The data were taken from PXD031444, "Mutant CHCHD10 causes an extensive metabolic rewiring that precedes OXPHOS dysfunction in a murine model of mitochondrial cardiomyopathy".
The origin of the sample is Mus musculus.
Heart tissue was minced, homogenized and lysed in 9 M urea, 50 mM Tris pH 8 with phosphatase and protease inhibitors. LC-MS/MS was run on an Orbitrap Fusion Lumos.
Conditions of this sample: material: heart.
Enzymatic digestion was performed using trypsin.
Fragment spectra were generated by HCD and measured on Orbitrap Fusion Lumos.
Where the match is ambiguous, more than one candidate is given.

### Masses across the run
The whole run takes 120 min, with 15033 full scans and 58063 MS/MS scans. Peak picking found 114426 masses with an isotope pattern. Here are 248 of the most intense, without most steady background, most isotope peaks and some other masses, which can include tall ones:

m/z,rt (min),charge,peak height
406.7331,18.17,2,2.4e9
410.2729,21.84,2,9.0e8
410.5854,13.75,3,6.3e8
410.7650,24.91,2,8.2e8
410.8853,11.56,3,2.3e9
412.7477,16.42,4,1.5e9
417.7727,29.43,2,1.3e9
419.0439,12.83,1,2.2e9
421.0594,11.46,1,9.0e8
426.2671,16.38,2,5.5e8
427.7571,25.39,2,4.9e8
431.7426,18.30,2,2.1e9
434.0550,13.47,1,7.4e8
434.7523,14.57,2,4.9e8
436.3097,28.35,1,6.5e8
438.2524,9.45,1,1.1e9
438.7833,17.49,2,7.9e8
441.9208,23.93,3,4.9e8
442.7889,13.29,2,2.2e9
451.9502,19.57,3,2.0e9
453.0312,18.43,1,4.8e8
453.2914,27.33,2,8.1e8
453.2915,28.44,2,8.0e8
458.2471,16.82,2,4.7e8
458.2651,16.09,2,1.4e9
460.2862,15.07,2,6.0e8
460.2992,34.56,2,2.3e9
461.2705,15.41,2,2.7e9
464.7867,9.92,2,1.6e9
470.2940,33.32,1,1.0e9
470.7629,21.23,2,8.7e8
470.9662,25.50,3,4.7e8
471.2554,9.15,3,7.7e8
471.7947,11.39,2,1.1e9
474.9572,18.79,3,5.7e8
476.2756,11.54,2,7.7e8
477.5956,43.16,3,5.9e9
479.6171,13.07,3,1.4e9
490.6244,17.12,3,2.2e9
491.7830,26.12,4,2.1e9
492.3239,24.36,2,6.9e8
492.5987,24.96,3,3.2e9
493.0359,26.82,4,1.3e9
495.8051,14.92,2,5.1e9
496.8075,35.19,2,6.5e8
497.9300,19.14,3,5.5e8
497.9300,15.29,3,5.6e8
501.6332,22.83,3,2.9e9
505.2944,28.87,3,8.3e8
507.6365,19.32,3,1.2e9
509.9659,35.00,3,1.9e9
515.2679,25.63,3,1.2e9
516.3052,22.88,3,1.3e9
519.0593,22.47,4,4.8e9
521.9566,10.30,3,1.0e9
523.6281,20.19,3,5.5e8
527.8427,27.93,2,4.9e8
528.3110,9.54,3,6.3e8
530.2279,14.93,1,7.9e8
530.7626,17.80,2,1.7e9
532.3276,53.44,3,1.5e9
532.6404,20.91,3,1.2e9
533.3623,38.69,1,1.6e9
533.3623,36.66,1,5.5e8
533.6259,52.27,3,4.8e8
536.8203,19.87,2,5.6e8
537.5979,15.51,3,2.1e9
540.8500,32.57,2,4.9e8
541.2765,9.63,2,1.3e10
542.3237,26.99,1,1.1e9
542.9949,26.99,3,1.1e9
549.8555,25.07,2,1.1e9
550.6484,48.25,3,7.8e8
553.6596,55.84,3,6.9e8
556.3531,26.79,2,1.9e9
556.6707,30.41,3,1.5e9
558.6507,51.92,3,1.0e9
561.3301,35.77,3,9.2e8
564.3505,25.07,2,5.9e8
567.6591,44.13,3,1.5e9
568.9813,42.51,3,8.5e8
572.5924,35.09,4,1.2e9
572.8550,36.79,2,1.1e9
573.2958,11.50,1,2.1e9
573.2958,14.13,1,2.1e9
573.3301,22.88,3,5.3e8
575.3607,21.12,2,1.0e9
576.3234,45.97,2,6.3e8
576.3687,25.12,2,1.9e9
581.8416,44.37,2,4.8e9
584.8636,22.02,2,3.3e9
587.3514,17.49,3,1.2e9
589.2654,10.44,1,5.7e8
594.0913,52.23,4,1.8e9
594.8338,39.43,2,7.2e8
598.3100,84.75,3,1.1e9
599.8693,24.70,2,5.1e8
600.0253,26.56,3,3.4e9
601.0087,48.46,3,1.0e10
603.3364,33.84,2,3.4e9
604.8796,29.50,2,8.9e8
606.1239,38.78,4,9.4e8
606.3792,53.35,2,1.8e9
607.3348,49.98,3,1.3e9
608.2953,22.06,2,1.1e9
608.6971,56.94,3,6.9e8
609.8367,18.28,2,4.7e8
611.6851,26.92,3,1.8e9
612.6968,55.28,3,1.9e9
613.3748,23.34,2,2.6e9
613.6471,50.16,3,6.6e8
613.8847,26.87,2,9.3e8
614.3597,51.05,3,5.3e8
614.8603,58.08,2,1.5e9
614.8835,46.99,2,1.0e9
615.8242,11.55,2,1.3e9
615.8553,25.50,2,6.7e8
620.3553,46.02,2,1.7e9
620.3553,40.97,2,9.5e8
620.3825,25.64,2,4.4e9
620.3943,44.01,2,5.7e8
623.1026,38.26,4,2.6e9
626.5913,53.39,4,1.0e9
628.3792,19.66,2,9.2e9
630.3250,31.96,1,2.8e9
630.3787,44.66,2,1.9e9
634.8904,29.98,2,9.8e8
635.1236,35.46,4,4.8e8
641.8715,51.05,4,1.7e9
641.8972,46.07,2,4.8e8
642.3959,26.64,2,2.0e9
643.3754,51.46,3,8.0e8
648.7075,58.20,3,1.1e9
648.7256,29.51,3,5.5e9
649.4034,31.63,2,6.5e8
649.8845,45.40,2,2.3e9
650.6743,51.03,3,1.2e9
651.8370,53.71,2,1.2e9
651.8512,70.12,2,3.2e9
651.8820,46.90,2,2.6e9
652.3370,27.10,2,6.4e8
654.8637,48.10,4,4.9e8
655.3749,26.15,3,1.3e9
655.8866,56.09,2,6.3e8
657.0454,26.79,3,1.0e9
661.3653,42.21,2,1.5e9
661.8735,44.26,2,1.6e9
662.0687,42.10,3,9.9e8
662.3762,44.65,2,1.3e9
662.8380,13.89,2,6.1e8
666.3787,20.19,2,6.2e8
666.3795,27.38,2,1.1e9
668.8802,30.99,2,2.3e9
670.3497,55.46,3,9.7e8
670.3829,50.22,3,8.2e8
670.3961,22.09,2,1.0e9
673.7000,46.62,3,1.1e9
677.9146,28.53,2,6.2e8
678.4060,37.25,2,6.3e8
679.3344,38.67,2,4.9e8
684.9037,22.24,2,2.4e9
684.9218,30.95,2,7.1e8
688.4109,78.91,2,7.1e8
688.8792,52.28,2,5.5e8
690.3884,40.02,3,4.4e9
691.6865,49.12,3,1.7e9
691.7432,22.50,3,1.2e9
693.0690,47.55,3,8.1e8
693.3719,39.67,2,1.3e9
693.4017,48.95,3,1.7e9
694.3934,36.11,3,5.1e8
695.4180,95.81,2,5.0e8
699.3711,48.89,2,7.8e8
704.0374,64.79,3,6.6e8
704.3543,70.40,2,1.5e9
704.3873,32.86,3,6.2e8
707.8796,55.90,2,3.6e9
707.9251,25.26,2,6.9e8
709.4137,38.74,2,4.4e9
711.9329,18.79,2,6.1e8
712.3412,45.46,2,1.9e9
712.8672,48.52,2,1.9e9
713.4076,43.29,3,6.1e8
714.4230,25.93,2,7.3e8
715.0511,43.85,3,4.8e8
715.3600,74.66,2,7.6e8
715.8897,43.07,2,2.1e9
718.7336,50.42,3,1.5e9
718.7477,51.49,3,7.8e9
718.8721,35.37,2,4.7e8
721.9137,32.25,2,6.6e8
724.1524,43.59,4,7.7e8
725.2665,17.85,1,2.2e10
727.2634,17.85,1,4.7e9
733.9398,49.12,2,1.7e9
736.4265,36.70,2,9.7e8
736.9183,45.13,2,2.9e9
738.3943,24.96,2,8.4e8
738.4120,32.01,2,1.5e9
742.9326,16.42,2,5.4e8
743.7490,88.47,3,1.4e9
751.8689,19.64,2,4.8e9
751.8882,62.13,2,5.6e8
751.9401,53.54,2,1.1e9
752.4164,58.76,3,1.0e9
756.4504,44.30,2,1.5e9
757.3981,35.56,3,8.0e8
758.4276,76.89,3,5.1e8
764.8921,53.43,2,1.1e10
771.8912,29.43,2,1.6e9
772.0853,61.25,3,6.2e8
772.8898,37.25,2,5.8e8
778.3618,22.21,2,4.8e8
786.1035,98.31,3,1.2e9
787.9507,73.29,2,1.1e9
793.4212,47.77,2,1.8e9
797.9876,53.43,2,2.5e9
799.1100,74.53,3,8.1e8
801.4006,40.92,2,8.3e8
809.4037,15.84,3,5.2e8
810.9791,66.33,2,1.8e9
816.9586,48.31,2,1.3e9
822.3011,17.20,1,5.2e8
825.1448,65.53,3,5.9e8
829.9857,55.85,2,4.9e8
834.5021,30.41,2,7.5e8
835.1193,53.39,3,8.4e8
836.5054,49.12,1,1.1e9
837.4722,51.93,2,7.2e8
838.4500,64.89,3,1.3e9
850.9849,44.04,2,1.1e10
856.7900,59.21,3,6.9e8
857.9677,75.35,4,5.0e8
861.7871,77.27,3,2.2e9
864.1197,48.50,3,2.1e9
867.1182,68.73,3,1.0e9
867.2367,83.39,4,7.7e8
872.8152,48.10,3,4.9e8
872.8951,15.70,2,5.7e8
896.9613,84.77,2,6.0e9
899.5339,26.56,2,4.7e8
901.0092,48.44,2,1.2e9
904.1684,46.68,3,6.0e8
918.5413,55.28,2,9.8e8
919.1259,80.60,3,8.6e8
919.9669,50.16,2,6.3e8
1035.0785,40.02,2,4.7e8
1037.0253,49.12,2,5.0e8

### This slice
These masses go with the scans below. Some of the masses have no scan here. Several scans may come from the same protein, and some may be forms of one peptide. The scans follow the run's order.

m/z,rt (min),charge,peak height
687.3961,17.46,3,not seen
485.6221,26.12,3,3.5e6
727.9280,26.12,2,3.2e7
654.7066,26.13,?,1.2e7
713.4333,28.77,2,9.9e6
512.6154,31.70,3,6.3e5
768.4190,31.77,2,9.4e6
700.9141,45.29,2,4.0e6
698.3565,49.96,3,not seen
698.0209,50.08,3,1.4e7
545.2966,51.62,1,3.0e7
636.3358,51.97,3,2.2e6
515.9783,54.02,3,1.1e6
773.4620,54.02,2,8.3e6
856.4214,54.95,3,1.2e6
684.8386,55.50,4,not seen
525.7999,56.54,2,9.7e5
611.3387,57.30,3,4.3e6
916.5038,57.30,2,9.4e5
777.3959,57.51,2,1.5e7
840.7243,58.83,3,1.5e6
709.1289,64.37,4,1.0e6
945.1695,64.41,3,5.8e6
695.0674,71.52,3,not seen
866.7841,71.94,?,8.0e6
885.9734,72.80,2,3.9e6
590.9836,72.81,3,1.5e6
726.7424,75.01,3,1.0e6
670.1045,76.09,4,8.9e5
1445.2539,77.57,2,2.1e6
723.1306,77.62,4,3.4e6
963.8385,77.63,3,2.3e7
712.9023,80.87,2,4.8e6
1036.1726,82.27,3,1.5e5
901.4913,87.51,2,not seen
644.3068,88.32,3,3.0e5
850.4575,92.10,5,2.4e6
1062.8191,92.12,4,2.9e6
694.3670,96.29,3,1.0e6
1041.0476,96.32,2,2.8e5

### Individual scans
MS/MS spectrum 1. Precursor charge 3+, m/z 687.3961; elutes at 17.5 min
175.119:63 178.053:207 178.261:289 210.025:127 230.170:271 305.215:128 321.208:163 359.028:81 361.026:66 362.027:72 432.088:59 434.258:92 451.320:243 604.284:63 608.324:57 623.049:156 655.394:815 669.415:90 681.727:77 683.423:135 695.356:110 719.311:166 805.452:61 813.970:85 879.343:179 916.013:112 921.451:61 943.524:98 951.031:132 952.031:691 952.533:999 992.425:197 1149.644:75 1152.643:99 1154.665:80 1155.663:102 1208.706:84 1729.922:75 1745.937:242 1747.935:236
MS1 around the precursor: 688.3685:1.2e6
Best hit: [TMTpro]-ESSSPEQQK[TMTpro]K[TMTpro] (prob. 0.90)
From: [F-actin]-monooxygenase MICAL1 (Mical1, Q8VDP3)
Peak assignments:
305.215 → whole tag
434.258 → b1+
451.320 → y1+
608.324 → b3+
681.727 → parent-NH3+++
683.423 → y6++
695.356 → b4+
813.970 → y9++
921.451 → b6+

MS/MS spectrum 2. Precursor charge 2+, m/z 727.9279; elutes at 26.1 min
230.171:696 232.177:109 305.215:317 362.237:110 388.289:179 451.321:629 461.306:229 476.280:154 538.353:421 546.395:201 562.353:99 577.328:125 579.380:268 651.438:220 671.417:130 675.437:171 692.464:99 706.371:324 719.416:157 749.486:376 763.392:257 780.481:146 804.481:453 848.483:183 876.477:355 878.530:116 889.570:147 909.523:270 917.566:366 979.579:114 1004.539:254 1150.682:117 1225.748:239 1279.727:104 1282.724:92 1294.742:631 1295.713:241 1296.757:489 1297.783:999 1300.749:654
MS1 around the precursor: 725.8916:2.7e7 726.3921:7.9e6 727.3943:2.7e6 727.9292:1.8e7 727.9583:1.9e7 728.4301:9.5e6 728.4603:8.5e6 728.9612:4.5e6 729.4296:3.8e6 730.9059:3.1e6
Best hit: [TMTpro]-GNTEGLQK[TMTpro] (prob. 0.99)
From: Apolipoprotein A-IV (Apoa4, P06728)
Peak assignments:
305.215 → whole tag
362.237 → b1+
451.321 → y1+
476.280 → b2+
562.353 → y2-NH3+
577.328 → b3+
579.380 → y2+
675.437 → y3-NH3+
692.464 → y3+
706.371 → b4+
719.416 → parent-NH3++
749.486 → y4+
763.392 → b5+
848.483 → a6+
876.477 → b6+
878.530 → y5+
979.579 → y6+
1004.539 → b7+

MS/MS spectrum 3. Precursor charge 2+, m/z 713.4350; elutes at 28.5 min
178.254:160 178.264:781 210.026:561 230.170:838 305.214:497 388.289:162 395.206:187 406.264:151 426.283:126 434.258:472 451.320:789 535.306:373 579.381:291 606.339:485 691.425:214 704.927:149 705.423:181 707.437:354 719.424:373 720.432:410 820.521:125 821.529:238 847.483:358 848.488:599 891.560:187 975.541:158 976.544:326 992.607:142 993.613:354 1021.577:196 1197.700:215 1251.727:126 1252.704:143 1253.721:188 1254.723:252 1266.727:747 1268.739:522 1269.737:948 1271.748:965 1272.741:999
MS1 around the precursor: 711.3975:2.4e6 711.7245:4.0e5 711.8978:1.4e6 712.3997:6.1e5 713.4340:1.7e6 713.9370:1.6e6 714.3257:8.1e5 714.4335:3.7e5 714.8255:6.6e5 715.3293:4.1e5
Best hit: [TMTpro]-ETALQQK[TMTpro] (prob. 0.99)
From: Signal transducer and activator of transcription 5B (Stat5b, P42232) (or a close relative)
Peak assignments:
305.214 → whole tag
406.264 → a1+
434.258 → b1+
451.320 → y1+
535.306 → b2+
579.381 → y2+
606.339 → b3+
704.927 → parent-NH3++
705.423 → parent-NH3++ M+1
707.437 → y3+
719.424 → b4+
820.521 → y4+
847.483 → b5+
891.560 → y5+
975.541 → b6+
992.607 → y6+

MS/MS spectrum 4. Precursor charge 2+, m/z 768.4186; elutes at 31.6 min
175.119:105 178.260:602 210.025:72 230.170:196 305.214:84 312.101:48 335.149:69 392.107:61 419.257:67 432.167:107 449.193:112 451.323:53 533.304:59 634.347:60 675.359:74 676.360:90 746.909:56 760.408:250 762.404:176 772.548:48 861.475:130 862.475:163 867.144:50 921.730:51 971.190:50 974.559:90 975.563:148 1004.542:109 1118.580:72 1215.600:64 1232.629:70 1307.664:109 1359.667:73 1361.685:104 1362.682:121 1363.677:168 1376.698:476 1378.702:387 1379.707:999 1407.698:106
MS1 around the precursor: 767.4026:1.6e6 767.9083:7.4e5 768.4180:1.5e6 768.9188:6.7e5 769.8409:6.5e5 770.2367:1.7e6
Best hit: [TMTpro]-NNTQVLINC[Carbamidomethyl]R (prob. 0.99)
From: Small nuclear ribonucleoprotein Sm D2 (Snrpd2, P62317)
Peak assignments:
175.119 → y1+
305.214 → whole tag
335.149 → y2+
419.257 → b1+
432.167 → y3-NH3+
449.193 → y3+
533.304 → b2+
634.347 → b3+
675.359 → y5+
762.404 → b4+
861.475 → b5+
974.559 → b6+

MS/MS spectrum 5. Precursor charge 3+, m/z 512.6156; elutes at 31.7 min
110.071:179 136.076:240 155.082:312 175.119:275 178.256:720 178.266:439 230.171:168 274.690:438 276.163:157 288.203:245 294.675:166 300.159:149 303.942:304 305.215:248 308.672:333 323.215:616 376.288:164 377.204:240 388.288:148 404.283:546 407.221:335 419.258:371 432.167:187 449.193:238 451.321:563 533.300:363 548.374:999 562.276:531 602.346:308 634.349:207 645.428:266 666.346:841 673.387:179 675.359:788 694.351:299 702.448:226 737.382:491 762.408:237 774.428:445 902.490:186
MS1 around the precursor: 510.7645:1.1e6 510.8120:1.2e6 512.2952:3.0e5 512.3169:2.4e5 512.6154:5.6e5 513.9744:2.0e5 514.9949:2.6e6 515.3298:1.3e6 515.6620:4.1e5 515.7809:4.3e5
Same neutral mass as scan 4, at another charge and at about the same time. Recurring here: scan 4's b1+, b2+, b3+, b4+, y1+, y3+ and y5+.
Best hit: [TMTpro]-NNTQVLINC[Carbamidomethyl]R (prob. 0.99)
From: Small nuclear ribonucleoprotein Sm D2 (Snrpd2, P62317)
Peak assignments:
175.119 → y1+
305.215 → whole tag
419.258 → b1+
432.167 → y3-NH3+
449.193 → y3+
533.300 → b2+
562.276 → y4+
634.349 → b3+
675.359 → y5+
762.408 → b4+
774.428 → y6+
902.490 → y7+

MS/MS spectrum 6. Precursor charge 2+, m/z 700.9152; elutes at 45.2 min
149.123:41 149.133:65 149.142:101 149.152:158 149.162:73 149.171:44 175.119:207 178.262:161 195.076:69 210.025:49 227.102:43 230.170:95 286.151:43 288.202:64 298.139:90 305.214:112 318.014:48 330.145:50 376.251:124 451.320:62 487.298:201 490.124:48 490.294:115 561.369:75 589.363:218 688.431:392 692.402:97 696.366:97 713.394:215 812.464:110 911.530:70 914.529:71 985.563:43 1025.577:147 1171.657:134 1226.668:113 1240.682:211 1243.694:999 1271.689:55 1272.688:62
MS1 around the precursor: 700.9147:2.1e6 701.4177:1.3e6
Best hit: [TMTpro]-ANVVPEALQR (prob. 0.99)
From: [F-actin]-monooxygenase MICAL1 (Mical1, Q8VDP3)
Peak assignments:
175.119 → y1+
227.102 → PE internal
286.151 → y2-NH3+
298.139 → PEA internal
305.214 → whole tag
376.251 → b1+
487.298 → y4+
490.294 → b2+
561.369 → a3+
589.363 → b3+
688.431 → b4+
692.402 → parent-NH3++
696.366 → y6-NH3+
713.394 → y6+
812.464 → y7+
911.530 → y8+
914.529 → b6+
985.563 → b7+
1025.577 → y9+

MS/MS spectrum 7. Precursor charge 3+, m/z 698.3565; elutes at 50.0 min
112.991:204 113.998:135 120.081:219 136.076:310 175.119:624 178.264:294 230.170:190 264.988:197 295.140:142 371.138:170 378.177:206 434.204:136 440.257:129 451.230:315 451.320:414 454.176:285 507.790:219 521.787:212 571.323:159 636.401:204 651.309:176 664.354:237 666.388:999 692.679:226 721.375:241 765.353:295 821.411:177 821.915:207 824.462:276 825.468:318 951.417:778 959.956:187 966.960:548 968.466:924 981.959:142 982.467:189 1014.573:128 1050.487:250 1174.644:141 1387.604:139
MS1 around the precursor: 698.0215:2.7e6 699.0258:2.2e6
Best hit: [TMTpro]-RMISSYVGENAEFER selected as M+1 (prob. 0.99)
From: Succinyl-CoA:3-ketoacid coenzyme A transferase 1, mitochondrial (Oxct1, Q9D0K2)
Peak assignments:
120.081 → imm(F)
136.076 → imm(Y)
175.119 → y1+
434.204 → y3-NH3+
440.257 → b5++
451.230 → y3+
521.787 → b6++
571.323 → b7++
651.309 → y5+
664.354 → b9++
721.375 → b10++
765.353 → y6+
821.411 → b12++
821.915 → b12++ M+1
951.417 → y8+
1050.487 → y9+
1387.604 → y12+

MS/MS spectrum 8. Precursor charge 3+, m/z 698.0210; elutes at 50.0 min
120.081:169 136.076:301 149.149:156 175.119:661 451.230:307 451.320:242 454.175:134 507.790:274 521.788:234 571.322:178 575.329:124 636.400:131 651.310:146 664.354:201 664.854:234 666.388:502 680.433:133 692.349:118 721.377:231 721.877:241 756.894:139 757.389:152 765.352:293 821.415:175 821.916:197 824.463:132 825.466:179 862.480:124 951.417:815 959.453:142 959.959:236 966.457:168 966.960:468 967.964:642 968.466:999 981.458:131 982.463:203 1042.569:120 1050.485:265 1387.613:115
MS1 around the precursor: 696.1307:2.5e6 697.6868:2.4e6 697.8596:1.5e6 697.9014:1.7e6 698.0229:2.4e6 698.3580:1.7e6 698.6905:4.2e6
Best hit: [TMTpro]-RMISSYVGENAEFER (prob. 0.99)
From: Succinyl-CoA:3-ketoacid coenzyme A transferase 1, mitochondrial (Oxct1, Q9D0K2)
Peak assignments:
120.081 → imm(F)
136.076 → imm(Y)
175.119 → y1+
451.230 → y3+
521.788 → b6++
571.322 → b7++
575.329 → b2-NH3+
651.310 → y5+
664.354 → b9++
664.854 → b9++ M+1
692.349 → parent-NH3+++
721.377 → b10++
721.877 → b10++ M+1
756.894 → b11++
757.389 → b11++ M+1
765.352 → y6+
821.415 → b12++
821.916 → b12++ M+1
862.480 → b5-NH3+
951.417 → y8+
1042.569 → b6+
1050.485 → y9+
1387.613 → y12+

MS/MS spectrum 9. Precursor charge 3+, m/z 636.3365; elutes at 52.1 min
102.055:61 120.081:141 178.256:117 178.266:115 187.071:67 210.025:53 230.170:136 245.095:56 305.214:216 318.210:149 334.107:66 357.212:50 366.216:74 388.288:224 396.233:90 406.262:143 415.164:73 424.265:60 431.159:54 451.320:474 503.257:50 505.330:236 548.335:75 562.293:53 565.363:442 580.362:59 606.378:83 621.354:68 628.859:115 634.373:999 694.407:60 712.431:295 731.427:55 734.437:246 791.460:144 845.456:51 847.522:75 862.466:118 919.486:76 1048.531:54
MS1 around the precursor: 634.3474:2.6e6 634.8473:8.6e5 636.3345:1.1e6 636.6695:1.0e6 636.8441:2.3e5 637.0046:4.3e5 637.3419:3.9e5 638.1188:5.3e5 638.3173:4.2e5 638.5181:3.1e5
Best hit: [TMTpro]-TVEPMGEM[Oxidation]FNK[TMTpro] (prob. 0.99)
From: Apolipoprotein A-IV (Apoa4, P06728)
Peak assignments:
102.055 → imm(E)
120.081 → imm(F)
187.071 → GE internal
305.214 → whole tag
334.107 → GEM[Oxidation] internal
406.262 → b1+
415.164 → EPMG internal
451.320 → y1+
505.330 → b2+
548.335 → y2-NH3+
565.363 → y2+
606.378 → a3+
634.373 → b3+
712.431 → y3+
731.427 → b4+
862.466 → b5+
919.486 → b6+
1048.531 → b7+

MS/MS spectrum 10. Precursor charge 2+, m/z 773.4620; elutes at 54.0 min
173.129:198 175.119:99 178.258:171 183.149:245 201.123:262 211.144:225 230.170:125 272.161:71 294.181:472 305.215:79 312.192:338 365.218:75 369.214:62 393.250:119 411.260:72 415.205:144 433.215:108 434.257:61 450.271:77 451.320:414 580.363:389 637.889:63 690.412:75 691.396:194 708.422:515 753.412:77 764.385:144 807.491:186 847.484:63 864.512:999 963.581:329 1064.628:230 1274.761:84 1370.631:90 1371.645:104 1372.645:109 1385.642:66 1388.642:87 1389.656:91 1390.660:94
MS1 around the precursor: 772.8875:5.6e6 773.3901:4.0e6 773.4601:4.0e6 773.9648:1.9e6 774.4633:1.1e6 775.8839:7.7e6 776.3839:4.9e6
Best hit: SLAPLTVGVQEK[TMTpro] (prob. 0.99)
From: Apolipoprotein A-IV (Apoa4, P06728)
Peak assignments:
173.129 → a2+
183.149 → PL-CO internal
201.123 → b2+
211.144 → PL internal
272.161 → b3+
294.181 → PLT-H2O internal
305.215 → whole tag
312.192 → PLT internal
369.214 → b4+
411.260 → PLTV internal
451.320 → y1+
580.363 → y2+
637.889 → y9++
690.412 → y3-H2O+
691.396 → y3-NH3+
708.422 → y3+
807.491 → y4+
847.484 → y5-NH3+
864.512 → y5+
963.581 → y6+
1064.628 → y7+
1274.761 → y9+

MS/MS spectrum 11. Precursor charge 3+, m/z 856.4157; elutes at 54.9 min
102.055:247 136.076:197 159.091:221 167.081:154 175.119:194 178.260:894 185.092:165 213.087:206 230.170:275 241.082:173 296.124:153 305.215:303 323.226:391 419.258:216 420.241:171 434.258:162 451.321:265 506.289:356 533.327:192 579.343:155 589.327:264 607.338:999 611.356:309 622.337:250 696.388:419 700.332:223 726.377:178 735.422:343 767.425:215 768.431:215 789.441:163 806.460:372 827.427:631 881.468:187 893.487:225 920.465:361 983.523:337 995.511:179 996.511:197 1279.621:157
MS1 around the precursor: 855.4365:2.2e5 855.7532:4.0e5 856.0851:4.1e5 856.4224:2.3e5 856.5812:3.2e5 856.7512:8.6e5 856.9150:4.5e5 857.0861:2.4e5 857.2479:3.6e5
Best hit: [TMTpro]-ESTLASC[Carbamidomethyl]SSNGWGVTDC[Carbamidomethyl]K[TMTpro] (prob. 0.99)
From: Lysyl oxidase homolog 2 (Loxl2, P58022)
Peak assignments:
102.055 → imm(E)
159.091 → imm(W)
305.215 → whole tag
434.258 → b1+
451.321 → y1+
611.356 → y2+
622.337 → b3+
726.377 → y3+
735.422 → b4+
806.460 → b5+
827.427 → y4+
893.487 → b6+
983.523 → y6+

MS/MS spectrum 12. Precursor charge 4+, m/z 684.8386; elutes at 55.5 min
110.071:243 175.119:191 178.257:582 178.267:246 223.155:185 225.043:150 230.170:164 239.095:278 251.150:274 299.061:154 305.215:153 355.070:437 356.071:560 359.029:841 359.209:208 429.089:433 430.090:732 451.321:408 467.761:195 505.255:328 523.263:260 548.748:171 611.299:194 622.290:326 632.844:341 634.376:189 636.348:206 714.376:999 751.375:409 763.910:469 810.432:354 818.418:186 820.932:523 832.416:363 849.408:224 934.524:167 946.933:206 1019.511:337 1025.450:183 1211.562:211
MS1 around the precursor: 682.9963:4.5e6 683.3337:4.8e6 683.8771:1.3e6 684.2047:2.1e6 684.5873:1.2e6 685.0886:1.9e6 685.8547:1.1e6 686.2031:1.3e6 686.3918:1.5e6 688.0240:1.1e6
Best hit: HLGQSLDC[Carbamidomethyl]NANVYMRPWENK[TMTpro] (prob. 0.99)
From: Kininogen-1 (Kng1, O08677)
Peak assignments:
110.071 → imm(H)
223.155 → a2+
251.150 → b2+
305.215 → whole tag
451.321 → y1+
505.255 → b5-H2O+
523.263 → b5+
548.748 → b10++
632.844 → y7++
636.348 → b6+
714.376 → y8++
751.375 → b7+
763.910 → y9++
820.932 → y10++
1025.450 → b9+

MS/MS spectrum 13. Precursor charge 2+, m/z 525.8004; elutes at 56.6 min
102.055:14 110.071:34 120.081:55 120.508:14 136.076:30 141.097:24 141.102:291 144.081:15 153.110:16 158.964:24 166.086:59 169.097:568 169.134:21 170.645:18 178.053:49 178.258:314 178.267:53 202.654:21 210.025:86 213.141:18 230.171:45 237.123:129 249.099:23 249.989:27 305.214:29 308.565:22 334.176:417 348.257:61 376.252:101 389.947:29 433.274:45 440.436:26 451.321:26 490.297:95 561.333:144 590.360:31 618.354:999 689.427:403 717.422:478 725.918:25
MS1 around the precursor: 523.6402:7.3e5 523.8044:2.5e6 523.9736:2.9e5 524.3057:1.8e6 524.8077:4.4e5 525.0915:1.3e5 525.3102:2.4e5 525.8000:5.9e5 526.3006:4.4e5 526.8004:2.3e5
Best hit: [TMTpro]-AGGAGVPAF (prob. 0.99)
From: Succinyl-CoA:3-ketoacid coenzyme A transferase 1, mitochondrial (Oxct1, Q9D0K2)
Peak assignments:
120.081 → imm(F)
141.102 → PA-CO internal
166.086 → y1+
169.097 → PA internal
237.123 → y2+
305.214 → whole tag
334.176 → y3+
348.257 → a1+
376.252 → b1+
433.274 → b2+
490.297 → b3+
561.333 → b4+
590.360 → a5+
618.354 → b5+
689.427 → a6+
717.422 → b6+

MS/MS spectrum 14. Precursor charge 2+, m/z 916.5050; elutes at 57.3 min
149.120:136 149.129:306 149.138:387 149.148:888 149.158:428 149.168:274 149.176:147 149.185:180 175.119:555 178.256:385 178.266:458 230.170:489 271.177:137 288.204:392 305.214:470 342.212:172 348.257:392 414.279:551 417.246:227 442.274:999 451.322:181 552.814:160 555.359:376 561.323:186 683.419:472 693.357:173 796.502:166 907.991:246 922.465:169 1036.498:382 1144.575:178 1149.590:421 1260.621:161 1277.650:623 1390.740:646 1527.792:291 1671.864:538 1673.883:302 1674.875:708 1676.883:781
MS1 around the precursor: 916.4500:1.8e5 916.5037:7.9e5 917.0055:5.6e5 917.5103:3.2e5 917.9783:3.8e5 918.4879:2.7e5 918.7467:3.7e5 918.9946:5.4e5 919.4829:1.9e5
Best hit: [TMTpro]-HLQINQTFEELR (prob. 0.99)
From: Signal transducer and activator of transcription 5B (Stat5b, P42232)
Peak assignments:
175.119 → y1+
271.177 → y2-NH3+
288.204 → y2+
305.214 → whole tag
414.279 → a1+
417.246 → y3+
442.274 → b1+
555.359 → b2+
561.323 → b7-H2O++
683.419 → b3+
693.357 → y5+
796.502 → b4+
907.991 → parent-NH3++
922.465 → y7+
1036.498 → y8+
1149.590 → y9+
1260.621 → y10-NH3+
1277.650 → y10+
1390.740 → y11+
1527.792 → b10-NH3+

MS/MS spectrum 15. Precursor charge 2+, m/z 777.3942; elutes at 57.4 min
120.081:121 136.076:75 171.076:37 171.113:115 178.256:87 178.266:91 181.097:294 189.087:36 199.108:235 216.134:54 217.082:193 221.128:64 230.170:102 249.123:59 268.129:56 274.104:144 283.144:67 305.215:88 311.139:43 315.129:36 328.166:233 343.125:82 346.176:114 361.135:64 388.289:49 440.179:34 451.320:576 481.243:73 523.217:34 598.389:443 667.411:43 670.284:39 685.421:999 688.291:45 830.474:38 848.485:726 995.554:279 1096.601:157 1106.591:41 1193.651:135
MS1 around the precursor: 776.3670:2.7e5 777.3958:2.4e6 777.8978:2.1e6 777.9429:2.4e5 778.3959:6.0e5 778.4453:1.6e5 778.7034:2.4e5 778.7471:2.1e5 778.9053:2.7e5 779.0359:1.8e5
Best hit: TDGSPTFYSFK[TMTpro] (prob. 0.99)
From: Kininogen-1 (Kng1, O08677)
Peak assignments:
120.081 → imm(F)
136.076 → imm(Y)
171.113 → PT-CO internal
181.097 → PT-H2O internal
189.087 → a2+
199.108 → PT internal
217.082 → b2+
221.128 → TF-CO internal
249.123 → TF internal
274.104 → b3+
283.144 → FY-CO internal
305.215 → whole tag
311.139 → FY internal
328.166 → PTF-H2O internal
343.125 → b4-H2O+
346.176 → PTF internal
361.135 → b4+
440.179 → b5-H2O+
451.320 → y1+
598.389 → y2+
667.411 → y3-H2O+
685.421 → y3+
688.291 → b7-H2O+
830.474 → y4-H2O+
848.485 → y4+
995.554 → y5+
1096.601 → y6+
1193.651 → y7+

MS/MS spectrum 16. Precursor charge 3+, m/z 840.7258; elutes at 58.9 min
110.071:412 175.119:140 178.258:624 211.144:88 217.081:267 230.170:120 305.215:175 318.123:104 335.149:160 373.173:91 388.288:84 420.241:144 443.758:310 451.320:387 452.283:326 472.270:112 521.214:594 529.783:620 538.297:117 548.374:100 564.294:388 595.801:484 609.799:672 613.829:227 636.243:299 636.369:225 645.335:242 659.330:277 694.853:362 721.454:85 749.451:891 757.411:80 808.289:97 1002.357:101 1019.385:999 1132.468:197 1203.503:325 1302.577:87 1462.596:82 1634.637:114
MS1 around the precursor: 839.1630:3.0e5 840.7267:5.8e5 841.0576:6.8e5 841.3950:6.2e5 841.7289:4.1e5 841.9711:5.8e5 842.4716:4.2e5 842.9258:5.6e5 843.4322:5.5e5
Best hit: [TMTpro]-FPSLHGDC[Carbamidomethyl]VALPNGDDGEC[Carbamidomethyl]R (prob. 0.99)
From: Kininogen-1 (Kng1, O08677)
Peak assignments:
110.071 → imm(H)
175.119 → y1+
211.144 → LP internal
305.215 → whole tag
318.123 → y2-NH3+
335.149 → y2+
443.758 → b5++
452.283 → b1+
472.270 → b6++
521.214 → y4+
529.783 → b7++
609.799 → b8++
636.243 → y5+
636.369 → b3+
659.330 → b9++
694.853 → b10++
721.454 → a4+
749.451 → b4+
808.289 → y7+
1002.357 → y9-NH3+
1019.385 → y9+
1132.468 → y10+
1203.503 → y11+
1302.577 → y12+
1462.596 → y13+
1634.637 → y15+

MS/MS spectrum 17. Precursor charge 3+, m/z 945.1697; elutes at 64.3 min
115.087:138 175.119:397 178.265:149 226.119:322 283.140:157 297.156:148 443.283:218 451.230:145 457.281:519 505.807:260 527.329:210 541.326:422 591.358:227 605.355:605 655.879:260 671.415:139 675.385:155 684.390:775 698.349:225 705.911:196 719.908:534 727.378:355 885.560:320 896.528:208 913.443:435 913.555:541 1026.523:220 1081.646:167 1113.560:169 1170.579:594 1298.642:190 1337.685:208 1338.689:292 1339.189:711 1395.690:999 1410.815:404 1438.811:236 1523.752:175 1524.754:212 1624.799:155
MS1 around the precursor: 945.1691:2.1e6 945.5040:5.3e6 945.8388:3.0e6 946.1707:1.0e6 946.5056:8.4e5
Best hit: [TMTpro]-RVAGPQPAQTGAPQGSLGEYLFER (prob. 0.99)
From: Ferritin light chain 1 (Ftl1, P29391)
Peak assignments:
175.119 → y1+
226.119 → y3++
283.140 → GPQ internal
297.156 → QPA internal
451.230 → y3+
457.281 → b6++
505.807 → b7++
541.326 → b8++
605.355 → b9++
655.879 → b10++
671.415 → b4-NH3+
675.385 → b11-H2O++
684.390 → b11++
698.349 → y12++
719.908 → b12++
727.378 → y5+
885.560 → a6+
896.528 → b6-NH3+
913.443 → y7+
913.555 → b6+
1026.523 → y8+
1081.646 → b8+
1113.560 → y9+
1170.579 → y10+
1298.642 → y11+
1395.690 → y12+
1410.815 → a12+
1438.811 → b12+
1523.752 → y14+
1524.754 → y14+ M+1
1624.799 → y15+

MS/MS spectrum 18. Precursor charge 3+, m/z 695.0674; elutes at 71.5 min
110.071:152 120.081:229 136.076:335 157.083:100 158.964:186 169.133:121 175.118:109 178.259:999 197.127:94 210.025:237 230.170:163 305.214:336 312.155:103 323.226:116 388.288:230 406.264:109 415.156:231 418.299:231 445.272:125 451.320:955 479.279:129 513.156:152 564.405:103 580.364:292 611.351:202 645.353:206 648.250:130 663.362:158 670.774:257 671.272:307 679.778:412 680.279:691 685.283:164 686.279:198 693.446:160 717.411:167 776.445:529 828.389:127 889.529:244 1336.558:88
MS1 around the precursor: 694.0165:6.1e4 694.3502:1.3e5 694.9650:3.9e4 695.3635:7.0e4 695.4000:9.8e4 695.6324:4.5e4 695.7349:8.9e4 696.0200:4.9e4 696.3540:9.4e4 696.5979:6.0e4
Best hit: [TMTpro]-SSPSLLIDGDTLEK[TMTpro] (prob. 0.99)
From: FYVE, RhoGEF and PH domain-containing protein 5 (Fgd5, Q80UZ0)
Peak assignments:
305.214 → whole tag
451.320 → y1+
479.279 → b2+
580.364 → y2+
645.353 → b4-H2O+
663.362 → b4+
693.446 → y3+
776.445 → b5+
889.529 → b6+

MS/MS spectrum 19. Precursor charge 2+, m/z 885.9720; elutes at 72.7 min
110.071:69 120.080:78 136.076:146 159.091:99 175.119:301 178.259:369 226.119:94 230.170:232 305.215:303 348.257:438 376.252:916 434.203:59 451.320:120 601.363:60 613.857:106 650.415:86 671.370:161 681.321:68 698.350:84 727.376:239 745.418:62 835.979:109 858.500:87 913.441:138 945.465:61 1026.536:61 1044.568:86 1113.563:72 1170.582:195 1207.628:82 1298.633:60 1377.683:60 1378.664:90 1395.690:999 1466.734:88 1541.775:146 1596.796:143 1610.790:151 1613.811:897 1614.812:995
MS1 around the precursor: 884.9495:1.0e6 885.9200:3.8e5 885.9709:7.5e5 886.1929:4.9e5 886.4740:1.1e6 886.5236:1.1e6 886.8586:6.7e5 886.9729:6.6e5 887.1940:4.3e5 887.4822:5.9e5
Relative to scan 17, this peptide measures about 1062.56 Da lighter. Shared peaks include that scan's y5+, y7+, y8+, y9+, y10+, y11+, y12+ and y12++. Moved by the same mass: scan 17's b12+ to 376.252 (b1+ here).
Best hit: [TMTpro]-APQGSLGEYLFER (prob. 0.99)
From: Ferritin light chain 1 (Ftl1, P29391)
Peak assignments:
120.080 → imm(F)
136.076 → imm(Y)
175.119 → y1+
226.119 → PQ internal
305.215 → whole tag
348.257 → a1+
376.252 → b1+
434.203 → y3-NH3+
601.363 → b3+
698.350 → y12++
727.376 → y5+
745.418 → b5+
858.500 → b6+
913.441 → y7+
1026.536 → y8+
1044.568 → b8+
1113.563 → y9+
1170.582 → y10+
1207.628 → b9+
1298.633 → y11+
1377.683 → y12-H2O+
1378.664 → y12-NH3+
1395.690 → y12+

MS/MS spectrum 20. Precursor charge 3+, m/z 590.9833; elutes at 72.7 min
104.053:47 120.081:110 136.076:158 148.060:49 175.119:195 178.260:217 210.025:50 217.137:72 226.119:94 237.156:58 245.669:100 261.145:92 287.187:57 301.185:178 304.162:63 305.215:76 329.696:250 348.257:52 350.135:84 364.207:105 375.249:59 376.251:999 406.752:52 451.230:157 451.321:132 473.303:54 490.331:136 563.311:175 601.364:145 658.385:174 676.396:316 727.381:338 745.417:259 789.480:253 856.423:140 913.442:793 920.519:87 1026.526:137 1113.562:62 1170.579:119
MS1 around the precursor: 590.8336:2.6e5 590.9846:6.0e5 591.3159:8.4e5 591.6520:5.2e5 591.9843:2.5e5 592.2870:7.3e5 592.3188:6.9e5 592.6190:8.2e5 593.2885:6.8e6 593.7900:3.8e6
Same neutral mass as scan 19, in a different charge state and at about the same time. Shared peaks include that scan's b3+, b5+, y1+, y5+, y7+, y8+, y9+ and y10+.
Best hit: [TMTpro]-APQGSLGEYLFER (prob. 0.99)
From: Ferritin light chain 1 (Ftl1, P29391)
Peak assignments:
120.081 → imm(F)
136.076 → imm(Y)
175.119 → y1+
226.119 → y3++
304.162 → y2+
305.215 → whole tag
348.257 → a1+
350.135 → GEY internal
376.251 → b1+
451.230 → y3+
473.303 → b2+
601.364 → b3+
658.385 → b4+
727.381 → y5+
745.417 → b5+
856.423 → y6+
913.442 → y7+
1026.526 → y8+
1113.562 → y9+
1170.579 → y10+

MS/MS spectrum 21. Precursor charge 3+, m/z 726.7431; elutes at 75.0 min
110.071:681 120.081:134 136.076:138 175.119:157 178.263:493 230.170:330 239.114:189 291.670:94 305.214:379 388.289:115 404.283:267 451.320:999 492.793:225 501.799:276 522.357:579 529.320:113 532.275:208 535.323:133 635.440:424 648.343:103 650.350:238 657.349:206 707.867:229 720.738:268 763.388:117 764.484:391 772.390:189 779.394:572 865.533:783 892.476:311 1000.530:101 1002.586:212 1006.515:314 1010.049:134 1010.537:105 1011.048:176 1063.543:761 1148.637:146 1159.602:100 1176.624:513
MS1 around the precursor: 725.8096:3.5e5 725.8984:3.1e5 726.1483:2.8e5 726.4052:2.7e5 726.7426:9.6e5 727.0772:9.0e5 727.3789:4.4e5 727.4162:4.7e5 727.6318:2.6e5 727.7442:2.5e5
Best hit: [TMTpro]-VMDELNGLHTELAK[TMTpro] (prob. 0.99)
From: DCC-interacting protein 13-beta (Appl2, Q8K3G9)
Peak assignments:
110.071 → imm(H)
239.114 → HT internal
305.214 → whole tag
404.283 → b1+
451.320 → y1+
492.793 → y6-H2O++
501.799 → y6++
522.357 → y2+
535.323 → b2+
635.440 → y3+
648.343 → b9-H2O++
650.350 → b3+
657.349 → b9++
707.867 → b10++
720.738 → parent-H2O+++
763.388 → b11-H2O++
764.484 → y4+
772.390 → b11++
779.394 → b4+
865.533 → y5+
892.476 → b5+
1002.586 → y6+
1006.515 → b6+
1063.543 → b7+
1148.637 → a8+
1159.602 → b8-NH3+
1176.624 → b8+

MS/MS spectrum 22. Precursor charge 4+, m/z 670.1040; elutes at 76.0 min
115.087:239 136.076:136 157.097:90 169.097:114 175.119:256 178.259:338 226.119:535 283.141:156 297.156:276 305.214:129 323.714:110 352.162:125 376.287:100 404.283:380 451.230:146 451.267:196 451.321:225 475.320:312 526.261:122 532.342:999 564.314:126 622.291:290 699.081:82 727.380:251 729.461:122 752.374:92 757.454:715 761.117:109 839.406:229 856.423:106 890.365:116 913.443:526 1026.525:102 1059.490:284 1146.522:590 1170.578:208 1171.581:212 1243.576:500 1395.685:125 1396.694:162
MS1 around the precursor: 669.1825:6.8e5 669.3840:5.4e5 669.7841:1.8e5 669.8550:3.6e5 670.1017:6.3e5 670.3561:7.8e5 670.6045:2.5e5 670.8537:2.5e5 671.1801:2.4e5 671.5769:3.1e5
Compared with scan 17, the neutral mass is about 156.10 Da lighter. Recurring here: scan 17's y1+, y3+, y3++, y5+, y7+, y8+, y10+ and y12+. Shifted by that mass: scan 17's b6+ to 757.454 (b5+ here).
Best hit: [TMTpro]-VAGPQPAQTGAPQGSLGEYLFER (prob. 0.99)
From: Ferritin light chain 1 (Ftl1, P29391)
Peak assignments:
136.076 → imm(Y)
169.097 → PA internal
175.119 → y1+
226.119 → y3++
283.141 → GPQ internal
297.156 → QPA internal
305.214 → whole tag
376.287 → a1+
404.283 → b1+
451.230 → y3+
475.320 → b2+
526.261 → PAQTGA internal
532.342 → b3+
564.314 → y4+
727.380 → y5+
729.461 → a5+
757.454 → b5+
856.423 → y6+
913.443 → y7+
1026.525 → y8+
1170.578 → y10+
1171.581 → y10+ M+1
1395.685 → y12+
1396.694 → y12+ M+1

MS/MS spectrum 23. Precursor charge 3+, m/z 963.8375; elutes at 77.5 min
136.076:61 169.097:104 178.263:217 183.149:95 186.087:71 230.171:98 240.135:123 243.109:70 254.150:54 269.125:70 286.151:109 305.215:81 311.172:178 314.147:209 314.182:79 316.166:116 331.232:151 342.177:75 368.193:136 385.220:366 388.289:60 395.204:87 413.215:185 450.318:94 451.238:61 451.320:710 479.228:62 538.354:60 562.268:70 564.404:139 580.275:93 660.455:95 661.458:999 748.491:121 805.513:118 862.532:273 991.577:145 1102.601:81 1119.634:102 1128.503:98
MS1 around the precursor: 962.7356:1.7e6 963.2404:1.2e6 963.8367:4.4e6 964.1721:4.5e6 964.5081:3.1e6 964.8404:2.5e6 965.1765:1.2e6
Best hit: AGGAGVPAFYTSTGYGTLVQEGGSPIK[TMTpro] (prob. 0.90)
From: Succinyl-CoA:3-ketoacid coenzyme A transferase 1, mitochondrial (Oxct1, Q9D0K2)
Peak assignments:
136.076 → imm(Y)
169.097 → PA internal
186.087 → b3+
243.109 → GGAG internal
254.150 → GVP internal
286.151 → a5+
305.215 → whole tag
314.147 → b5+
316.166 → PAF internal
331.232 → y3++
385.220 → a6+
395.204 → b6-H2O+
413.215 → b6+
451.320 → y1+
479.228 → PAFY internal
564.404 → y2+
580.275 → PAFYT internal
661.458 → y3+
748.491 → y4+
805.513 → y5+
862.532 → y6+
991.577 → y7+
1102.601 → y8-NH3+
1119.634 → y8+

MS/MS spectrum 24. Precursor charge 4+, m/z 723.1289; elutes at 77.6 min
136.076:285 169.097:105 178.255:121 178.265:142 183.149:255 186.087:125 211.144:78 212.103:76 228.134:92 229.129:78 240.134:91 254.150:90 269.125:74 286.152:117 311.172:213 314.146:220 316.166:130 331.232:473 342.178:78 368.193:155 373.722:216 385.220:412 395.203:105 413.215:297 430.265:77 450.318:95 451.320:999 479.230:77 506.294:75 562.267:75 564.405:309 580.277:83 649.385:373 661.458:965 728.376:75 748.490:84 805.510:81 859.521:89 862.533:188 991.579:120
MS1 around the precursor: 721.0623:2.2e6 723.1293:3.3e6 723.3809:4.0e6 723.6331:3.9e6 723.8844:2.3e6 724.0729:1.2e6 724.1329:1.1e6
Same neutral mass as scan 23, at another charge and at about the same time. The peaks in common include that scan's y1+, y2+, y3+, y3++, y4+, y5+, y6+ and y7+.
Best hit: AGGAGVPAFYTSTGYGTLVQEGGSPIK[TMTpro] (prob. 0.90)
From: Succinyl-CoA:3-ketoacid coenzyme A transferase 1, mitochondrial (Oxct1, Q9D0K2)
Peak assignments:
136.076 → imm(Y)
169.097 → PA internal
183.149 → PI-CO internal
186.087 → b3+
211.144 → PI internal
228.134 → VQ internal
254.150 → GVP internal
286.152 → a5+
314.146 → b5+
316.166 → PAF internal
331.232 → y3++
385.220 → a6+
395.203 → b6-H2O+
413.215 → b6+
451.320 → y1+
479.230 → PAFY internal
564.405 → y2+
580.277 → PAFYT internal
661.458 → y3+
728.376 → b9+
748.490 → y4+
805.510 → y5+
862.533 → y6+
991.579 → y7+

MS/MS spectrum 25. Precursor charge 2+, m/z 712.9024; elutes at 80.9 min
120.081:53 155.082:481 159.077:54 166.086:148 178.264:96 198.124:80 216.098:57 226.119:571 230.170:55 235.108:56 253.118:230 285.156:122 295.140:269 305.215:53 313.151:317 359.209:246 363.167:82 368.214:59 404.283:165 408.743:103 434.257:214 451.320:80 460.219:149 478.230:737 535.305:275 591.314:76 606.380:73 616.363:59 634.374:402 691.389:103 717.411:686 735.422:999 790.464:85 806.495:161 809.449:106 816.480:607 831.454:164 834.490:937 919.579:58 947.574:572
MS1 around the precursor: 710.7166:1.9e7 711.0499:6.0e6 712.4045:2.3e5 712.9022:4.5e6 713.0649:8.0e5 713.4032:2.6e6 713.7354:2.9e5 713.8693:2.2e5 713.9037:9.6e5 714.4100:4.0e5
Best hit: [TMTpro]-ETVTVLPGASF (prob. 0.99)
From: Succinyl-CoA:3-ketoacid coenzyme A transferase 1, mitochondrial (Oxct1, Q9D0K2)
Peak assignments:
120.081 → imm(F)
155.082 → PG internal
159.077 → AS internal
166.086 → y1+
216.098 → GAS internal
226.119 → PGA internal
235.108 → y2-H2O+
253.118 → y2+
305.215 → whole tag
313.151 → PGAS internal
363.167 → y4-H2O+
434.257 → b1+
460.219 → y5-H2O+
478.230 → y5+
535.305 → b2+
591.314 → y6+
606.380 → a3+
616.363 → b3-H2O+
634.374 → b3+
717.411 → b4-H2O+
735.422 → b4+
806.495 → a5+
816.480 → b5-H2O+
834.490 → b5+
919.579 → a6+
947.574 → b6+

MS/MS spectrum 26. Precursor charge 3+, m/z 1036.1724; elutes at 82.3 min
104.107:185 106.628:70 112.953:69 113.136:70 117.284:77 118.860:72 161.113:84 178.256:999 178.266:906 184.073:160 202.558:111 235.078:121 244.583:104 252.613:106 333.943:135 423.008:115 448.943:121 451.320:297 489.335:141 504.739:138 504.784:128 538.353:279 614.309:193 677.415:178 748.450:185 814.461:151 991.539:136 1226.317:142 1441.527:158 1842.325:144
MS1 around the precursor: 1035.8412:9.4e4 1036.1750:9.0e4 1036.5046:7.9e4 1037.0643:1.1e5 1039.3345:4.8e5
Best hit: [TMTpro]-ALSTANENDGYVDMSSFNAFESK[TMTpro] selected as M+1 (prob. 0.85)
From: FYVE, RhoGEF and PH domain-containing protein 5 (Fgd5, Q80UZ0)
Peak assignments:
451.320 → y1+
489.335 → b2+
538.353 → y2+
677.415 → b4+
748.450 → b5+
814.461 → y4+
991.539 → b7+

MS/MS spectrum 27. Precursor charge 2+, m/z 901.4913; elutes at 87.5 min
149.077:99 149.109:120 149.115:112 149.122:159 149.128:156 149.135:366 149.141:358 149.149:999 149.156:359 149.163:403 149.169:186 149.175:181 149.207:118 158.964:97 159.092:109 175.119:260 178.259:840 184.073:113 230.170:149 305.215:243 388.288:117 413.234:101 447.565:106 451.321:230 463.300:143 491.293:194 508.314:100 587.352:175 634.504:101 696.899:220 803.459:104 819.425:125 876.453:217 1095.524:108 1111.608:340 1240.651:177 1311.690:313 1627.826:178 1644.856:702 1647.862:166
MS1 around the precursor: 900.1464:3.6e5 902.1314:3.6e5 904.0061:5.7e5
Best hit: [TMTpro]-WAEGAGPLEVLAER (prob. 0.99)
From: [F-actin]-monooxygenase MICAL1 (Mical1, Q8VDP3)
Peak assignments:
159.092 → imm(W)
175.119 → y1+
305.215 → whole tag
463.300 → a1+
491.293 → b1+
587.352 → y5+
819.425 → b5+
876.453 → b6+
1111.608 → y11+
1240.651 → y12+
1311.690 → y13+

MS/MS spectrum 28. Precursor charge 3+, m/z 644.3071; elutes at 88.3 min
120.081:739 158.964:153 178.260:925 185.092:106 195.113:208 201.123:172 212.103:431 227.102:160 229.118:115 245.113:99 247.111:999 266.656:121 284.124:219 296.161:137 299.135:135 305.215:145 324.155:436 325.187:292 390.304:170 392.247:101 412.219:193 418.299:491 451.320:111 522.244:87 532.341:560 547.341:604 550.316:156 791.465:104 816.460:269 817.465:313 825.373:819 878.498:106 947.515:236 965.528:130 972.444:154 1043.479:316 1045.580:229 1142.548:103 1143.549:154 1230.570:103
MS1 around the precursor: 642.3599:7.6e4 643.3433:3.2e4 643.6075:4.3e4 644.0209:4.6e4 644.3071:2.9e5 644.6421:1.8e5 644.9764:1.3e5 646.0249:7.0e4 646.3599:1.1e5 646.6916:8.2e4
Best hit: [TMTpro]-STGC[Carbamidomethyl]DFAVSPNLMPM (prob. 0.99)
From: Succinyl-CoA:3-ketoacid coenzyme A transferase 1, mitochondrial (Oxct1, Q9D0K2)
Peak assignments:
120.081 → imm(F)
247.111 → y2+
299.135 → SPN internal
305.215 → whole tag
325.187 → PNL internal
392.247 → b1+
412.219 → SPNL internal
550.316 → b3+
825.373 → b5+
972.444 → b6+
1043.479 → b7+
1142.548 → b8+

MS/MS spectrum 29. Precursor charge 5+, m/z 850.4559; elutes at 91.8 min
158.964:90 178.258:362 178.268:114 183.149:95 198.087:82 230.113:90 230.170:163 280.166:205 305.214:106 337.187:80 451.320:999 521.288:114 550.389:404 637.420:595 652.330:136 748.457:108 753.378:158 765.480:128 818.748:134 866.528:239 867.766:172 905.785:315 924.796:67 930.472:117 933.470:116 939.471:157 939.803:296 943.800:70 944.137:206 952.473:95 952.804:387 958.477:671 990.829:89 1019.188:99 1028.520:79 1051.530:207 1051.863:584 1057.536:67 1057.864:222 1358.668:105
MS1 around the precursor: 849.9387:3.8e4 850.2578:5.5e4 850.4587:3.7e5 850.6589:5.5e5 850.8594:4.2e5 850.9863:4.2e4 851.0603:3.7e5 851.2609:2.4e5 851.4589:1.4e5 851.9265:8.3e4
Best hit: [TMTpro]-SEMTPEELQK[TMTpro]REEEEFNTGPLSVLTQSVK[TMTpro] (prob. 0.99)
From: Small nuclear ribonucleoprotein Sm D2 (Snrpd2, P62317)
Peak assignments:
230.113 → TQ internal
305.214 → whole tag
451.320 → y1+
521.288 → b2+
550.389 → y2+
637.420 → y3+
652.330 → b3+
748.457 → y4-NH3+
753.378 → b4+
765.480 → y4+
818.748 → b15+++
866.528 → y5+
867.766 → b16+++
905.785 → b17+++
939.471 → b18+++
939.803 → b18+++ M+1
958.477 → b19+++
990.829 → b20+++
1028.520 → b21+++
1057.536 → b22+++
1057.864 → b22+++ M+1

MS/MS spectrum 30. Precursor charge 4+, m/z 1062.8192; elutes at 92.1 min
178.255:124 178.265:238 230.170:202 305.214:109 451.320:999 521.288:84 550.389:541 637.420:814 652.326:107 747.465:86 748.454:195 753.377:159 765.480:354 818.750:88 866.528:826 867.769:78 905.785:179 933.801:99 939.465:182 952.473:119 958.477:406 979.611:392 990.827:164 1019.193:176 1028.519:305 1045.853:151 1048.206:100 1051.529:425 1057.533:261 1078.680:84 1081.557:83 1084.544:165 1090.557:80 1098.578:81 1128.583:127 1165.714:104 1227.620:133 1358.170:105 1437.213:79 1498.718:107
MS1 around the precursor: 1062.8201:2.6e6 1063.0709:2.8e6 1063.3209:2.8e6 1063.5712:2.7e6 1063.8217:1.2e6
The same neutral mass as scan 29, in a different charge state and at about the same time. Recurring here: scan 29's b20+++, b21+++, b22+++, y1+, y2+, y3+, y4+ and y5+.
Best hit: [TMTpro]-SEMTPEELQK[TMTpro]REEEEFNTGPLSVLTQSVK[TMTpro] (prob. 0.99)
From: Small nuclear ribonucleoprotein Sm D2 (Snrpd2, P62317)
Peak assignments:
305.214 → whole tag
451.320 → y1+
521.288 → b2+
550.389 → y2+
637.420 → y3+
652.326 → b3+
747.465 → y4-H2O+
748.454 → y4-NH3+
753.377 → b4+
765.480 → y4+
818.750 → b15+++
866.528 → y5+
867.769 → b16+++
905.785 → b17+++
939.465 → b18+++
958.477 → b19+++
979.611 → y6+
990.827 → b20+++
1028.519 → b21+++
1057.533 → b22+++
1078.680 → y7+
1090.557 → b23+++
1098.578 → b13++
1165.714 → y8+
1227.620 → b15++
1358.170 → b17++
1437.213 → b19++

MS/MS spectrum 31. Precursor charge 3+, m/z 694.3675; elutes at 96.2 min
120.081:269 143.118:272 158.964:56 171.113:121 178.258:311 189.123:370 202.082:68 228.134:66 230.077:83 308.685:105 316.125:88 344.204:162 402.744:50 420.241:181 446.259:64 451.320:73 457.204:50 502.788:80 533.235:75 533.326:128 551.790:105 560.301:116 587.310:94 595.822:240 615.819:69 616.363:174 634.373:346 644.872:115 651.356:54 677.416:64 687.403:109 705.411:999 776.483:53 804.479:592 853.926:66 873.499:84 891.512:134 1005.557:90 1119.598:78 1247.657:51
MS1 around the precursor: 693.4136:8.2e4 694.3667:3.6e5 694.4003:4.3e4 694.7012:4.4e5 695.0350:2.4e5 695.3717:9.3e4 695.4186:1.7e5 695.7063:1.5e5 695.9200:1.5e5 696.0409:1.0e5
Best hit: [TMTpro]-DLTAVSNNAGVDNFGLGL (prob. 0.99)
From: Succinyl-CoA:3-ketoacid coenzyme A transferase 1, mitochondrial (Oxct1, Q9D0K2)
Peak assignments:
120.081 → imm(F)
171.113 → y2-H2O+
189.123 → y2+
202.082 → SN internal
228.134 → AGV internal
230.077 → DN internal
316.125 → SNN internal
420.241 → b1+
533.326 → b2+
616.363 → b3-H2O+
634.373 → b3+
677.416 → a4+
687.403 → b4-H2O+
705.411 → b4+
776.483 → a5+
804.479 → b5+
873.499 → b6-H2O+
891.512 → b6+
1005.557 → b7+
1119.598 → b8+
1247.657 → b10+

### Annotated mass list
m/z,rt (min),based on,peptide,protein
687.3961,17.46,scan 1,[TMTpro]-ESSSPEQQK[TMTpro]K[TMTpro],Mical1
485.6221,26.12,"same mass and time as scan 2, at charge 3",[TMTpro]-GNTEGLQK[TMTpro],Apoa4
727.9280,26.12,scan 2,[TMTpro]-GNTEGLQK[TMTpro],Apoa4
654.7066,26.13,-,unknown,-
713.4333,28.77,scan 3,[TMTpro]-ETALQQK[TMTpro],Stat5b (or a close relative)
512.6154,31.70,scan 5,[TMTpro]-NNTQVLINC[Carbamidomethyl]R,Snrpd2
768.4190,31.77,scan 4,[TMTpro]-NNTQVLINC[Carbamidomethyl]R,Snrpd2
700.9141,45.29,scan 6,[TMTpro]-ANVVPEALQR,Mical1
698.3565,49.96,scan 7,[TMTpro]-RMISSYVGENAEFER selected as M+1,Oxct1
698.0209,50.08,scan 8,[TMTpro]-RMISSYVGENAEFER,Oxct1
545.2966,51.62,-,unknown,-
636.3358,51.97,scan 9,[TMTpro]-TVEPMGEM[Oxidation]FNK[TMTpro],Apoa4
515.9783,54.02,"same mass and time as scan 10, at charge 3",SLAPLTVGVQEK[TMTpro],Apoa4
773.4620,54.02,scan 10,SLAPLTVGVQEK[TMTpro],Apoa4
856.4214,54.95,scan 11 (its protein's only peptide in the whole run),[TMTpro]-ESTLASC[Carbamidomethyl]SSNGWGVTDC[Carbamidomethyl]K[TMTpro],Loxl2 (rests on one peptide)
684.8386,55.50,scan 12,HLGQSLDC[Carbamidomethyl]NANVYMRPWENK[TMTpro],Kng1
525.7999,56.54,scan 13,[TMTpro]-AGGAGVPAF,Oxct1
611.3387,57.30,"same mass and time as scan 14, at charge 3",[TMTpro]-HLQINQTFEELR,Stat5b
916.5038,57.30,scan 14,[TMTpro]-HLQINQTFEELR,Stat5b
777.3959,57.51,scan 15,TDGSPTFYSFK[TMTpro],Kng1
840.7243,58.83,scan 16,[TMTpro]-FPSLHGDC[Carbamidomethyl]VALPNGDDGEC[Carbamidomethyl]R,Kng1
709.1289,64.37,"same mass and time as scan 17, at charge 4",[TMTpro]-RVAGPQPAQTGAPQGSLGEYLFER,Ftl1
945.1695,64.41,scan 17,[TMTpro]-RVAGPQPAQTGAPQGSLGEYLFER,Ftl1
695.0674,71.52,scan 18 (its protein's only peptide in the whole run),[TMTpro]-SSPSLLIDGDTLEK[TMTpro],Fgd5 (rests on one peptide)
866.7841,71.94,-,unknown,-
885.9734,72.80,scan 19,[TMTpro]-APQGSLGEYLFER,Ftl1
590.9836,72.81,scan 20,[TMTpro]-APQGSLGEYLFER,Ftl1
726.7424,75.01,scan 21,[TMTpro]-VMDELNGLHTELAK[TMTpro],Appl2
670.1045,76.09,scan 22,[TMTpro]-VAGPQPAQTGAPQGSLGEYLFER,Ftl1
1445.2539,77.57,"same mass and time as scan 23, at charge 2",AGGAGVPAFYTSTGYGTLVQEGGSPIK[TMTpro],Oxct1
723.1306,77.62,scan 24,AGGAGVPAFYTSTGYGTLVQEGGSPIK[TMTpro],Oxct1
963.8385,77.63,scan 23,AGGAGVPAFYTSTGYGTLVQEGGSPIK[TMTpro],Oxct1
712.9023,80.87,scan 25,[TMTpro]-ETVTVLPGASF,Oxct1
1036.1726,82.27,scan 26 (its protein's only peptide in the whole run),[TMTpro]-ALSTANENDGYVDMSSFNAFESK[TMTpro] selected as M+1,Fgd5 (rests on one peptide)
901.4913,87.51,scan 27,[TMTpro]-WAEGAGPLEVLAER,Mical1
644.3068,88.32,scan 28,[TMTpro]-STGC[Carbamidomethyl]DFAVSPNLMPM,Oxct1
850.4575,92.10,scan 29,[TMTpro]-SEMTPEELQK[TMTpro]REEEEFNTGPLSVLTQSVK[TMTpro],Snrpd2
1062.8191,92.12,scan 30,[TMTpro]-SEMTPEELQK[TMTpro]REEEEFNTGPLSVLTQSVK[TMTpro],Snrpd2
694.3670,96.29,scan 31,[TMTpro]-DLTAVSNNAGVDNFGLGL,Oxct1
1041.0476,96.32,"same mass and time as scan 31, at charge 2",[TMTpro]-DLTAVSNNAGVDNFGLGL,Oxct1

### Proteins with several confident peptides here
- Scans 1, 6 and 27: 3 peptides of [F-actin]-monooxygenase MICAL1 (Mical1, Q8VDP3). These scans cover residues 323-332, 423-436 and 946-955 of its 1048 residues.
- Scans 2, 9 and 10: 3 peptides of Apolipoprotein A-IV (Apoa4, P06728). These scans cover residues 222-233, 280-287 and 306-316 of its 395 residues.
- Scans 3 and 14: 2 peptides of Signal transducer and activator of transcription 5B (Stat5b, P42232). These scans cover residues 141-152 and 201-207 of its 786 residues. 1 of the peptides could also come from a close relative.
- Scans 4, 5, 29 and 30: 2 peptides of Small nuclear ribonucleoprotein Sm D2 (Snrpd2, P62317). These scans cover residues 9-47 of its 118 residues.
- Scans 7, 8, 13, 23, 24, 25, 28 and 31: 6 peptides of Succinyl-CoA:3-ketoacid coenzyme A transferase 1, mitochondrial (Oxct1, Q9D0K2). These scans cover residues 84-101, 110-124, 147-173, 369-379 and 501-515 of its 520 residues.
- Scans 12, 15 and 16: 3 peptides of Kininogen-1 (Kng1, O08677). These scans cover residues 65-75, 210-229 and 343-362 of its 661 residues.
- Scans 17, 19, 20 and 22: 3 peptides of Ferritin light chain 1 (Ftl1, P29391). These scans cover residues 154-177 of its 183 residues.
- Scans 18 and 26: 2 peptides of FYVE, RhoGEF and PH domain-containing protein 5 (Fgd5, Q80UZ0). These scans cover residues 387-400 and 566-588 of its 1219 residues.